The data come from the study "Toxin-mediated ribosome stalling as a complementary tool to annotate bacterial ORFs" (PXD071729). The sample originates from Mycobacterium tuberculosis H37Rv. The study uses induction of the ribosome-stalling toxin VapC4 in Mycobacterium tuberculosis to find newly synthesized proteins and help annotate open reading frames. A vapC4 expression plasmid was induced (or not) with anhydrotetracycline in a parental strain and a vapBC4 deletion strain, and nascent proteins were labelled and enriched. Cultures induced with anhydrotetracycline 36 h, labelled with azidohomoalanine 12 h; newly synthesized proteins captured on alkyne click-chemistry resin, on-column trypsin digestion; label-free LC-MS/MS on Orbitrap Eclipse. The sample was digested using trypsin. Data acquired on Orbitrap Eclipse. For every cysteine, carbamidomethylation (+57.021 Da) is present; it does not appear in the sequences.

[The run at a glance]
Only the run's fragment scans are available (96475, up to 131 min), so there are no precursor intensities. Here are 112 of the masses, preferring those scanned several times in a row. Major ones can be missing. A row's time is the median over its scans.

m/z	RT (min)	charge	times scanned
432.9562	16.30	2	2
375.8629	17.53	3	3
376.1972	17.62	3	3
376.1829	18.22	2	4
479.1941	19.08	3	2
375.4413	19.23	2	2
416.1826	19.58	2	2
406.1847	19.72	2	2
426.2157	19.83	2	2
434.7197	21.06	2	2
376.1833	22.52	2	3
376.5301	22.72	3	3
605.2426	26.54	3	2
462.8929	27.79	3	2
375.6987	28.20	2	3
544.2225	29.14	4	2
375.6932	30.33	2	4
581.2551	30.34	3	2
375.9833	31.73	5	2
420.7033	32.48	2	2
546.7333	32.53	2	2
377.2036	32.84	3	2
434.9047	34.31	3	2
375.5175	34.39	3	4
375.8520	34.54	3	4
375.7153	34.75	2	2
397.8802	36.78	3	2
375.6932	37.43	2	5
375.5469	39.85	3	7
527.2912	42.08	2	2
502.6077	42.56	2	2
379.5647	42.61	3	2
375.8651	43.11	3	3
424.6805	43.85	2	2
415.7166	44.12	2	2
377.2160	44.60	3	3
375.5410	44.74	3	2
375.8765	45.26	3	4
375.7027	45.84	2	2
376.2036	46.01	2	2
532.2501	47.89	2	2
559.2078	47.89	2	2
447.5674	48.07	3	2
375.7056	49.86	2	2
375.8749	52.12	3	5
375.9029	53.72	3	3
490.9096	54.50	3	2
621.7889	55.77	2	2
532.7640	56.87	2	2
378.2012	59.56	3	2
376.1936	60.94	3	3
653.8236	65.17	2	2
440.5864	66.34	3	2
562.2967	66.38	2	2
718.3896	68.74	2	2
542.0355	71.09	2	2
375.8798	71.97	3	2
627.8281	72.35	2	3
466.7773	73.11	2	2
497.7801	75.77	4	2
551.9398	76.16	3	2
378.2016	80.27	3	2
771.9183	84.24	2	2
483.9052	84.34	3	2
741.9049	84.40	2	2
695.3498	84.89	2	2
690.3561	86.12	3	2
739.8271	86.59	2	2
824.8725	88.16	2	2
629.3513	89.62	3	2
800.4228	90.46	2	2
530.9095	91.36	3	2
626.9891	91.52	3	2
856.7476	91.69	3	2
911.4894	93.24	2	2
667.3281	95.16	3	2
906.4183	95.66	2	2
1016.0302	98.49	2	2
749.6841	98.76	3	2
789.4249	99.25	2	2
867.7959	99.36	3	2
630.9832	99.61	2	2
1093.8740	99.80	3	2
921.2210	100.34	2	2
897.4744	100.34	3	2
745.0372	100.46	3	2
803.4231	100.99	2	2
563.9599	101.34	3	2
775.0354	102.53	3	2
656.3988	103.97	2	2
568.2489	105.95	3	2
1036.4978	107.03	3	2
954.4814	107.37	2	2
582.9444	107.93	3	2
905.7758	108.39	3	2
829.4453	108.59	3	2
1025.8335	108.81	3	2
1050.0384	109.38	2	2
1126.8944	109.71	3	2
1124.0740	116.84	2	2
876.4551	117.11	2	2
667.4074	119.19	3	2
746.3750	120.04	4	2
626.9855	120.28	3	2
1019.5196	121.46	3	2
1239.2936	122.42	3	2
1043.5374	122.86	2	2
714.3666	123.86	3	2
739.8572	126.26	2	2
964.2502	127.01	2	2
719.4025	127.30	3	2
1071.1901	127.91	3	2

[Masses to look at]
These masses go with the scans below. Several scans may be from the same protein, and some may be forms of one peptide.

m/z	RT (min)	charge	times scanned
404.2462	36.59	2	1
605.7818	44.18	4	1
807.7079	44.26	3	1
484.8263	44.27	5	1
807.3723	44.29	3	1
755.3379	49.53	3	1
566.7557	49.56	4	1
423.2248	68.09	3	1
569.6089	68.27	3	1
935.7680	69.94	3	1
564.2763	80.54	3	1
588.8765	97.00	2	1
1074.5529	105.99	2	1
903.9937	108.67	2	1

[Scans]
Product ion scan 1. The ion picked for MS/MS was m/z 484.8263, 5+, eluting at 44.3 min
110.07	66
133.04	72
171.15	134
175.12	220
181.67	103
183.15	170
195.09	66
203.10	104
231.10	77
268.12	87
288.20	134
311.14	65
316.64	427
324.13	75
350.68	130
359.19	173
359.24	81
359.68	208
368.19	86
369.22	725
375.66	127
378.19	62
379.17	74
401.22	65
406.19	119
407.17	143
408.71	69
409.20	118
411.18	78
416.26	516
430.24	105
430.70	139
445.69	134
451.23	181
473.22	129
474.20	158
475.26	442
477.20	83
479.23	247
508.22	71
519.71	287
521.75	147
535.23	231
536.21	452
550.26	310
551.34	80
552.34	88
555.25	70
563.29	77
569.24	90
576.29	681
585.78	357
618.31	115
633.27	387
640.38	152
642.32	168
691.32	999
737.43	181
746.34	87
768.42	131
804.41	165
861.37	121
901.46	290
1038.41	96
Annotation: y1 +R at 175.12; y3 +PE at 401.22; y7^2+ at 408.71; y8^2+ +E at 473.22; y9^2+ +P at 521.75; y10^2+ +G at 550.26; y11^2+ +A at 585.78; y12^2+ +L at 642.32; b3 +RDH at 409.20; b5^2+ +PD at 311.14; b6^2+ +E at 375.66; b7^2+ +A at 411.18; b9 +CG at 1038.41; b9^2+ at 519.71; b10^2+ +V at 569.24; imm(H) at 110.07; imm(C(cam)) at 133.04
Putative IDs:
1. RDHPDEACGVLAGPEGSDRPER (prob. 99%)
Protein: CysO-cysteine peptidase (mec, P9WHS1)
Probably mixed in: QTGHEPIDCGALR, charge 3, m/z 485.23; its peaks: y2 at 288.20; y3 at 359.24; y4 at 416.26; y5 at 576.29; y6 at 691.32; y8 at 901.46

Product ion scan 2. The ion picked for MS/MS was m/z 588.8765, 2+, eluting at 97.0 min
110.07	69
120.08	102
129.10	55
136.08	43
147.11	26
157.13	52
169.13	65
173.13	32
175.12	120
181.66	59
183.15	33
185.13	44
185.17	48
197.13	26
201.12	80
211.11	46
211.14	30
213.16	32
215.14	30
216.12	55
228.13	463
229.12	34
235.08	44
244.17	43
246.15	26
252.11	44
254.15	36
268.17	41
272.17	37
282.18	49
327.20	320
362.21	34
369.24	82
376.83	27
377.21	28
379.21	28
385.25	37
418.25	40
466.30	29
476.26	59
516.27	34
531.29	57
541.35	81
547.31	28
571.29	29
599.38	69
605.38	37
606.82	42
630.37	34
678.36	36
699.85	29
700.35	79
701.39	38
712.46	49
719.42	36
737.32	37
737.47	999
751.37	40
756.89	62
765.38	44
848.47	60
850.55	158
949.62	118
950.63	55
Annotation: y1 +R at 175.12; y2 +P at 272.17; y3 +L at 385.25; y5 +GV at 541.35; y7 +PV at 737.47; y7^2+ at 369.24; y8 +L at 850.55; y9 +V at 949.62; b2 +LN at 228.13; b3 +V at 327.20; b2-NH3 at 211.11; PV-CO internal at 169.13; LP-CO internal at 183.15; VL-CO internal at 185.17; PV internal at 197.13; LP internal at 211.14; VL internal at 213.16; PVG internal at 254.15
Putative IDs:
1. LNVLPVGVLPR (prob. 99%)
Protein: Membrane protein (A4S10_03984, A0A0E8NXL6)

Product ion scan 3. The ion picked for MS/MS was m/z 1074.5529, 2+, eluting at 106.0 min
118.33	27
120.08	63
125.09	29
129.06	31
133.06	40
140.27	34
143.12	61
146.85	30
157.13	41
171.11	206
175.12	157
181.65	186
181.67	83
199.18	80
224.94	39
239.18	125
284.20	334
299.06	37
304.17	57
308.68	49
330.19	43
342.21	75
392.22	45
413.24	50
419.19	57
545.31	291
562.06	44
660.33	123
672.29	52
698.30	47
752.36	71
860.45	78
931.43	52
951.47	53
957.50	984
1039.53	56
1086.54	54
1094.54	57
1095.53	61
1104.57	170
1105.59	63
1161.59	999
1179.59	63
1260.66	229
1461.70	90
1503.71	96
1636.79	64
Annotation: nothing assigned
Putative IDs: no reliable match

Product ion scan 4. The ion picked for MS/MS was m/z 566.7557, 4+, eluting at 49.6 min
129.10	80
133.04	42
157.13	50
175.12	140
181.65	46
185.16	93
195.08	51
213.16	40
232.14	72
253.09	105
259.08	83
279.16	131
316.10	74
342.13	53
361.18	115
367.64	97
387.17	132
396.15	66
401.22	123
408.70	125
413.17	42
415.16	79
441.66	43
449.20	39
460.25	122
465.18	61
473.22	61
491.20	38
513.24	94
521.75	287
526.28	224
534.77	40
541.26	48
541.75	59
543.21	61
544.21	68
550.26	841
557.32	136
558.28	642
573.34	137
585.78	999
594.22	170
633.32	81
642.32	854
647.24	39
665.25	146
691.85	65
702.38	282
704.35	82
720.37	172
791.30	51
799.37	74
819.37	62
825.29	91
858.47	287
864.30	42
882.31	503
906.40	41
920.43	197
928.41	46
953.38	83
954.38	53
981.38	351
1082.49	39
Against scan 1, the neutral mass is about 156.10 Da lighter. Shared peaks include scan 1's y1, y3, y7^2+, y8^2+, y9^2+, y10^2+, y11^2+ and y12^2+. Shifted by that mass, divided by the ion's charge: scan 1's b3 to 253.09 (b2 here), b9 to 882.31 (b8 here), b9^2+ to 441.66 (b8^2+ here), b10^2+ to 491.20 (b9^2+ here).
Annotation: y1 +R at 175.12; y3 +PE at 401.22; y4 +R at 557.32; y4^2+ at 279.16; y7^2+ +GSD at 408.70; y8^2+ +E at 473.22; y9^2+ +P at 521.75; y10^2+ +G at 550.26; y11^2+ +A at 585.78; y12^2+ +L at 642.32; y13^2+ +V at 691.85; y14^2+ +G at 720.37; b2 +DH at 253.09; b4 +PD at 465.18; b5 +E at 594.22; b6 +A at 665.25; b7 +C at 825.29; b8 +G at 882.31; b8^2+ at 441.66; b9 +V at 981.38; b9^2+ at 491.20; y7-NH3 at 799.37; y8-NH3 at 928.41; y9-NH3^2+ at 513.24; y10-NH3 at 1082.49; y10-H2O^2+ at 541.26; y10-NH3^2+ at 541.75; y12-H2O^2+ at 633.32; b6-H2O at 647.24; b8-H2O at 864.30; a9 at 953.38; VL-CO internal at 185.16; VL internal at 213.16; PDE internal at 342.13; PDEA internal at 413.17; imm(C(cam)) at 133.04
Putative IDs:
1. DHPDEACGVLAGPEGSDRPER (prob. 99%)
Protein: CysO-cysteine peptidase (mec, P9WHS1)
Probably mixed in: QM[+15.9949]GVELVEGR, charge 2, m/z 567.28; its peaks: y2 at 232.14; y3 at 361.18; y4 at 460.25; y5 at 573.34; y6 at 702.38; y8 at 858.47

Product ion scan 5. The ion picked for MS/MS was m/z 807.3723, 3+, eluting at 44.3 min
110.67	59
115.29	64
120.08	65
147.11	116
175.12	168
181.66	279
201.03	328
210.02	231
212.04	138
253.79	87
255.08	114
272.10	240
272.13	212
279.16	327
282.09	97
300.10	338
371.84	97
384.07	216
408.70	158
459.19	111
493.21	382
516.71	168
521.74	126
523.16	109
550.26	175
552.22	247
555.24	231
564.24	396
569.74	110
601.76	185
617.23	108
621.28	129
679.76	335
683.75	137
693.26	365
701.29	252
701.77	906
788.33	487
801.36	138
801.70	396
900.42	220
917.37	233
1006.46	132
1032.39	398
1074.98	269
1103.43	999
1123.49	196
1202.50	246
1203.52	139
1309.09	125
Same neutral mass as scan 1, at another charge and at about the same time. The peaks in common include that scan's y1, y7^2+, y9^2+ and y10^2+.
Annotation: y1 +R at 175.12; y4^2+ +RPE at 279.16; y7^2+ +GSD at 408.70; y9^2+ +PE at 521.74; y10^2+ +G at 550.26; y17^2+ at 900.42; y19^2+ +PD at 1006.46; y20^2+ +H at 1074.98; b2 +RD at 272.13; b5 +HPD at 621.28; b21^2+ at 1123.49; precursor-H2O^3+ at 801.36; precursor-NH3^3+ at 801.70
Putative IDs:
1. RDHPDEACGVLAGPEGSDRPER (prob. 90%)
Protein: CysO-cysteine peptidase (mec, P9WHS1)

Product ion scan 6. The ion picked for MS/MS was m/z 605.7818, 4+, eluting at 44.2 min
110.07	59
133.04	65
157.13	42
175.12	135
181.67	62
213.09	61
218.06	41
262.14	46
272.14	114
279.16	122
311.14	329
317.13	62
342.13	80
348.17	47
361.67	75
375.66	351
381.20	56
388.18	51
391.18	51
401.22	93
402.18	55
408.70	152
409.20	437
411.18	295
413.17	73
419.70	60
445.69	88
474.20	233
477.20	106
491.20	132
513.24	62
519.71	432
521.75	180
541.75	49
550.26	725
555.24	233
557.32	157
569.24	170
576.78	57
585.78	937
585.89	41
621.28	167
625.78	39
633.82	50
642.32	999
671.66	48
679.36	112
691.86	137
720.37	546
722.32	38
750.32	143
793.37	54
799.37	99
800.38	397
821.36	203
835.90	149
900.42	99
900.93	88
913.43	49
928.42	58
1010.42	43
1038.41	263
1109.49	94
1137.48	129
Same neutral mass as scan 1, at another charge and at about the same time. Recurring here: that scan's b10^2+, y1, y3, y7^2+, y9^2+, y10^2+, y11^2+ and y12^2+.
Annotation: y1 +R at 175.12; y3 +PE at 401.22; y4 +R at 557.32; y4^2+ at 279.16; y7^2+ +GSD at 408.70; y9^2+ +PE at 521.75; y9^3+ at 348.17; y10^2+ +G at 550.26; y11^2+ +A at 585.78; y12^2+ +L at 642.32; y13^2+ +V at 691.86; y14^2+ +G at 720.37; y15^2+ +C at 800.38; y16^2+ +A at 835.90; y17^2+ +E at 900.42; b2 +RD at 272.14; b3 +H at 409.20; b5 +PD at 621.28; b5^2+ at 311.14; b6 +E at 750.32; b6^2+ at 375.66; b7 +A at 821.36; b7^2+ at 411.18; b8^2+ +C at 491.20; b9 +G at 1038.41; b9^2+ at 519.71; b10 +V at 1137.48; b10^2+ at 569.24; y7-NH3 at 799.37; y8-NH3 at 928.42; y9-NH3^2+ at 513.24; y11-H2O^2+ at 576.78; b3-H2O at 391.18; b7-H2O^2+ at 402.18; a3 at 381.20; a6 at 722.32; a7 at 793.37; a9 at 1010.42; a10 at 1109.49; PD internal at 213.09; CG internal at 218.06; CGV internal at 317.13; PDE internal at 342.13; PDEA internal at 413.17; imm(H) at 110.07; imm(C(cam)) at 133.04
Putative IDs:
1. RDHPDEACGVLAGPEGSDRPER (prob. 99%)
Protein: CysO-cysteine peptidase (mec, P9WHS1)

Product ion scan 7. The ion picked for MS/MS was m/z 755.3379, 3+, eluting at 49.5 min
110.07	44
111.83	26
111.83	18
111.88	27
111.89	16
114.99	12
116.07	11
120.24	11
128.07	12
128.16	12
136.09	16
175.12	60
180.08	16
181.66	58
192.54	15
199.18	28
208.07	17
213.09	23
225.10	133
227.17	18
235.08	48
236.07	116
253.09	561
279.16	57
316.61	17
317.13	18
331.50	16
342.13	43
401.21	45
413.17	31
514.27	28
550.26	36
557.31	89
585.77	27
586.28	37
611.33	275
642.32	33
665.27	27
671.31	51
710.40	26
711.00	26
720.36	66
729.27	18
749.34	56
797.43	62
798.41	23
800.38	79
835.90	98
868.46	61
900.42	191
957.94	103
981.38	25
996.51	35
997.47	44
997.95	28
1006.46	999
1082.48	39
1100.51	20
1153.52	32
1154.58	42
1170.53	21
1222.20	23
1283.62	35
Same neutral mass as scan 4, in a different charge state and at about the same time. Shared peaks include that scan's y1, y3, y4, y4^2+, y10^2+, y11^2+, y12^2+ and y14^2+.
Annotation: y1 +R at 175.12; y3 +PE at 401.21; y4 +R at 557.31; y4^2+ at 279.16; y10^2+ at 550.26; y11 +A at 1170.53; y11^2+ at 585.77; y12 +L at 1283.62; y12^2+ at 642.32; y14^2+ +GV at 720.36; y15^2+ +C at 800.38; y16^2+ +A at 835.90; y17^2+ +E at 900.42; y18^2+ +D at 957.94; y19^2+ +P at 1006.46; y19^3+ at 671.31; b2 +DH at 253.09; b9 at 981.38; y10-NH3 at 1082.48; y11-NH3 at 1153.52; y19-NH3^2+ at 997.95; b2-H2O at 235.08; a2 at 225.10; precursor-H2O^3+ at 749.34; PD internal at 213.09; CGV internal at 317.13; PDE internal at 342.13; PDEA internal at 413.17; imm(H) at 110.07
Putative IDs:
1. DHPDEACGVLAGPEGSDRPER (prob. 99%)
Protein: CysO-cysteine peptidase (mec, P9WHS1)

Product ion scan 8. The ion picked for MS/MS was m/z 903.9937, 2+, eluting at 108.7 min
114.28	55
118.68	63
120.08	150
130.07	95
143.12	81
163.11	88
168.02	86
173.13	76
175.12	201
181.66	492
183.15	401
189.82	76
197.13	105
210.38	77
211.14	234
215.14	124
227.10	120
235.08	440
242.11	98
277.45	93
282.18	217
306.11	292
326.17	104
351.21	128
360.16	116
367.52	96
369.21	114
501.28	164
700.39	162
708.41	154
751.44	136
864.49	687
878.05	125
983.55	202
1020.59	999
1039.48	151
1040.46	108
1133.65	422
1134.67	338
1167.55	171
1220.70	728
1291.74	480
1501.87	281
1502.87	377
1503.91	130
Annotation: y1 +R at 175.12; y6 at 708.41; y8 +GV at 864.49; y10 +GV at 1020.59; y12 +SL at 1220.70; y13 +A at 1291.74; y15 +PI at 1501.87; y15^2+ at 751.44; b2 +SM[+15.9949] at 235.08; b3 +A at 306.11; b3-CH4SO at 242.11; PI-CO internal at 183.15; PI internal at 211.14; API internal at 282.18; PIAS internal at 369.21; imm(F) at 120.08; y15 13C at 1502.87
Putative IDs:
1. SM[+15.9949]APIASLGVGVFTTALR (prob. 99%)
Protein: Porphobilinogen deaminase (hemC, P9WMP3)

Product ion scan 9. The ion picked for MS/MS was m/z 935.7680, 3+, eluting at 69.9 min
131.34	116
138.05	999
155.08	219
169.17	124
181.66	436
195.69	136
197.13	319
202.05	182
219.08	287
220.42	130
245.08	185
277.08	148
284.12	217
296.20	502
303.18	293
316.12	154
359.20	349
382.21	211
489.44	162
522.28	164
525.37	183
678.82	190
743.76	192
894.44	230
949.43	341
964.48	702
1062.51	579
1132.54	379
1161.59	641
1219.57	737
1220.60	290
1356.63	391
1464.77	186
Annotation: y3 +PSR at 359.20; y8 at 894.44; y10 +HT at 1132.54; y11 +S at 1219.57; y12 +H at 1356.63; y12^2+ at 678.82; y17^2+ at 964.48; b2 +AM[+15.9949] at 219.08; b2-CH4SO at 155.08; b3-CH4SO at 284.12; VPV internal at 296.20; EDA internal at 316.12
Putative IDs:
1. AM[+15.9949]EDADEVPVVIYHSHTATEAYPSR via the M+1 peak (prob. 90%)
Protein: CysO-cysteine peptidase (mec, P9WHS1)

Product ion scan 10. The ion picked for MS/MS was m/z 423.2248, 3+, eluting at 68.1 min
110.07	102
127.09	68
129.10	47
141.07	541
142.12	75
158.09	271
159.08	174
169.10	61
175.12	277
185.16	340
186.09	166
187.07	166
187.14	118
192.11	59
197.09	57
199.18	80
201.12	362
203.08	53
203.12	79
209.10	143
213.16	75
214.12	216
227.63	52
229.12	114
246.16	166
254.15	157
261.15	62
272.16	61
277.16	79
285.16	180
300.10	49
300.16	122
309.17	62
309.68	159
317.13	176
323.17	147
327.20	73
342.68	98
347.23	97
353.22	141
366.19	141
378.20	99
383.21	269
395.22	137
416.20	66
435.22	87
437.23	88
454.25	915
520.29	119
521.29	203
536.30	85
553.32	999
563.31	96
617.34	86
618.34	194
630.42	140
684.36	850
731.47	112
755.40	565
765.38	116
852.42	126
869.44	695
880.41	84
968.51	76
Annotation: y1 +R at 175.12; y2 +A at 246.16; y3 +H at 383.21; y3^2+ at 192.11; y4 +A at 454.25; y4^2+ at 227.63; y5 +V at 553.32; y5^2+ at 277.16; y6 +M at 684.36; y6^2+ at 342.68; y7 +A at 755.40; y7^2+ at 378.20; y8 +N at 869.44; y8^2+ at 435.22; y9 +V at 968.51; b2 +AD at 187.07; b3 +L at 300.16; y1-NH3 at 158.09; y3-NH3 at 366.19; y4-NH3 at 437.23; y5-NH3 at 536.30; y8-NH3 at 852.42; a2 at 159.08; a3 at 272.16; LV-CO internal at 185.16; NA internal at 186.09; DL-CO internal at 201.12; AM internal at 203.08; AH internal at 209.10; LV internal at 213.16; VN internal at 214.12; DL internal at 229.12; VNA internal at 285.16; NAM internal at 317.13; LVN internal at 327.20; VNAM internal at 416.20; imm(H) at 110.07
Putative IDs:
1. ADLVNAMVAHAR (prob. 99%)
Protein: CysO-cysteine peptidase (mec, P9WHS1)

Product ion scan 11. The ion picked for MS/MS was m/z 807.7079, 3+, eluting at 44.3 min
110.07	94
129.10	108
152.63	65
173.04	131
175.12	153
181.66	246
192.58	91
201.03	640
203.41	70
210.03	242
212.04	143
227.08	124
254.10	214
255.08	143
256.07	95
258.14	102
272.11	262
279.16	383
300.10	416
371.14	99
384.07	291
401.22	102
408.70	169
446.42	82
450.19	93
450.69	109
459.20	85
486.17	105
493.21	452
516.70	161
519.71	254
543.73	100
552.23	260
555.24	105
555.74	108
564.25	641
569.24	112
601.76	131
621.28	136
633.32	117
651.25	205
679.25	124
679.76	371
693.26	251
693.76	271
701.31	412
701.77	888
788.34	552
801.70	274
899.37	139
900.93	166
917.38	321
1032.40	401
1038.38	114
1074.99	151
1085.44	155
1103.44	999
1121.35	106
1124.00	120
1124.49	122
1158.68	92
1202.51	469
Annotation: y1 +R at 175.12; y3 +PE at 401.22; y4^2+ +R at 279.16; y7^2+ +GSD at 408.70; y20^2+ at 1074.99; b5 at 621.28; b9^2+ at 519.71; b10^2+ +V at 569.24; y12-H2O^2+ at 633.32; y21-NH3^2+ at 1124.00; precursor-NH3^3+ at 801.70; imm(H) at 110.07
Putative IDs:
1. RDHPDEACGVLAGPEGSDRPER via the M+1 peak (prob. 90%)
Protein: CysO-cysteine peptidase (mec, P9WHS1)

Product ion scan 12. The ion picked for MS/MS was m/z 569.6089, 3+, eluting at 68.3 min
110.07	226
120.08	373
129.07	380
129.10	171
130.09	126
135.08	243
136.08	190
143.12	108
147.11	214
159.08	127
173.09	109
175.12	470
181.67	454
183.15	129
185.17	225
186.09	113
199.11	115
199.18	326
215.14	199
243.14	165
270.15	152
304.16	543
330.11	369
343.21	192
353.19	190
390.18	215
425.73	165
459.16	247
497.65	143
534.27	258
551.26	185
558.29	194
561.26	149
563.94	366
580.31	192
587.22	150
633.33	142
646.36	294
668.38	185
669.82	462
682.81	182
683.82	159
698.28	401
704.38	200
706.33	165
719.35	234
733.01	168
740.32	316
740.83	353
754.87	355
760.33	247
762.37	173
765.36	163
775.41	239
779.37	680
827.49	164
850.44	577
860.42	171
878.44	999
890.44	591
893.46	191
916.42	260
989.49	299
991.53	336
Annotation: y1 +K at 147.11; y3^2+ +SY at 199.11; y4 +H at 534.27; y5 +V at 633.33; y6 +A at 704.38; y7 +A at 775.41; y8 +D at 890.44; y9 +V at 989.49; y11^2+ +GL at 580.31; y1-H2O at 129.10; y1-NH3 at 130.09; b3-H2O at 330.11; b4-H2O at 459.16; b6-H2O at 587.22; a2 at 173.09; precursor-NH3^3+ at 563.94; imm(H) at 110.07; imm(Y) at 136.08
Putative IDs:
1. EAM[+15.9949]EAGLVDAAVHSYK (prob. 99%)
Protein: Porphobilinogen deaminase (hemC, P9WMP3)

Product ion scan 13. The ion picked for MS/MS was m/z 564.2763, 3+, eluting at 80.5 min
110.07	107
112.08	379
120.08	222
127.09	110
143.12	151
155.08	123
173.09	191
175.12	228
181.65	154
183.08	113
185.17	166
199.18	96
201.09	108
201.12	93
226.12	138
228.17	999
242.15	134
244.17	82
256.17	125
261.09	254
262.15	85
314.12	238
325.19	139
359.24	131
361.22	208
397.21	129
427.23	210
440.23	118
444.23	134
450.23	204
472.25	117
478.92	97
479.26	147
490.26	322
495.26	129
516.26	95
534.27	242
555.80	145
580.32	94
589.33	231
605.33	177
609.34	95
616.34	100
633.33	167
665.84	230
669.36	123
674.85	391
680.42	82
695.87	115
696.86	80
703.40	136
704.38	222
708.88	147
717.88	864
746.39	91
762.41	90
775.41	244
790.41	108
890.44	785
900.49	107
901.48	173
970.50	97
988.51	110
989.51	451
Relative to scan 12, the neutral mass is about 16.00 Da lighter. Shared peaks include that scan's y4, y5, y6, y7, y8, y9 and y11^2+.
Annotation: y3 +SYK at 397.21; y4 +H at 534.27; y5 +V at 633.33; y6 +A at 704.38; y7 +A at 775.41; y8 +D at 890.44; y9 +V at 989.51; y9^2+ at 495.26; y11^2+ +GL at 580.32; b2 +EA at 201.09; y4-H2O at 516.26; b2-H2O at 183.08; b3-H2O at 314.12; a2 at 173.09; AGL internal at 242.15; imm(H) at 110.07
Putative IDs:
1. EAMEAGLVDAAVHSYK (prob. 99%)
Protein: Porphobilinogen deaminase (hemC, P9WMP3)

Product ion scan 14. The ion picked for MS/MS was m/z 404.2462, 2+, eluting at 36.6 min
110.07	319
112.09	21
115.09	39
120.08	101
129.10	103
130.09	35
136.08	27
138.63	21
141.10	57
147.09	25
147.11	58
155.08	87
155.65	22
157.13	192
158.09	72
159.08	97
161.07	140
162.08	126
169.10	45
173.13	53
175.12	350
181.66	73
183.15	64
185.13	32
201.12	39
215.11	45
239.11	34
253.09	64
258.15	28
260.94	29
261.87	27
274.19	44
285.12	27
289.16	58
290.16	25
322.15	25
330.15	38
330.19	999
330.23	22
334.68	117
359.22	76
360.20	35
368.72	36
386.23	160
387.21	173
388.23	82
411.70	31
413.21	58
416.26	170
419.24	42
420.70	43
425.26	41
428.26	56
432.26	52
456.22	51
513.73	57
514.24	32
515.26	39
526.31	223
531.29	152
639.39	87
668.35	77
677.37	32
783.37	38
Annotation: y1 +R at 175.12; y3 +LH at 425.26; y4 +T at 526.31; y5 +I at 639.39; y6^2+ +P at 368.72; b2 +AP at 169.10; y1-NH3 at 158.09; a2 at 141.10; imm(H) at 110.07; imm(R-NH3) at 112.09
Putative IDs:
1. APITLHR (prob. 98%)
Protein: Membrane protein (A4S10_03984, A0A0E8NXL6)
Probably mixed in: ALDAGDHDGALR, charge 3, m/z 404.20; its peaks: b2 at 185.13; y4 at 416.26; y5 at 531.29; y6 at 668.35; y7 at 783.37

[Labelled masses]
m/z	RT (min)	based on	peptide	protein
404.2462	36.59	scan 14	APITLHR	Membrane protein (A0A0E8NXL6)
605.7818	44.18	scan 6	RDHPDEACGVLAGPEGSDRPER	mec
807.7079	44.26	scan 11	RDHPDEACGVLAGPEGSDRPER via the M+1 peak	mec
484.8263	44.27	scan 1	RDHPDEACGVLAGPEGSDRPER	mec
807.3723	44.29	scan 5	RDHPDEACGVLAGPEGSDRPER	mec
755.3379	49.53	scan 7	DHPDEACGVLAGPEGSDRPER	mec
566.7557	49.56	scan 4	DHPDEACGVLAGPEGSDRPER	mec
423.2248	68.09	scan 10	ADLVNAMVAHAR	mec
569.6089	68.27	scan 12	EAM[+15.9949]EAGLVDAAVHSYK	hemC
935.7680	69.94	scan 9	AM[+15.9949]EDADEVPVVIYHSHTATEAYPSR via the M+1 peak	mec
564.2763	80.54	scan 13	EAMEAGLVDAAVHSYK	hemC
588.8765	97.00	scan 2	LNVLPVGVLPR	Membrane protein (A0A0E8NXL6)
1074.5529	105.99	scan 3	unlabelled	-
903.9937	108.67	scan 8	SM[+15.9949]APIASLGVGVFTTALR	hemC

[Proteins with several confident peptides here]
- Scans 1, 4, 5, 6, 7, 9, 10 and 11: 4 peptides of CysO-cysteine peptidase (mec, P9WHS1). These scans cover residues 15-48 and 75-99 of its 146 residues.
- Scans 2 and 14: 2 peptides of Membrane protein (A4S10_03984, A0A0E8NXL6). These scans cover residues 12-22 and 618-624 of its 665 residues.
- Scans 8, 12 and 13: 2 peptides of Porphobilinogen deaminase (hemC, P9WMP3). These scans cover residues 42-75 of its 309 residues.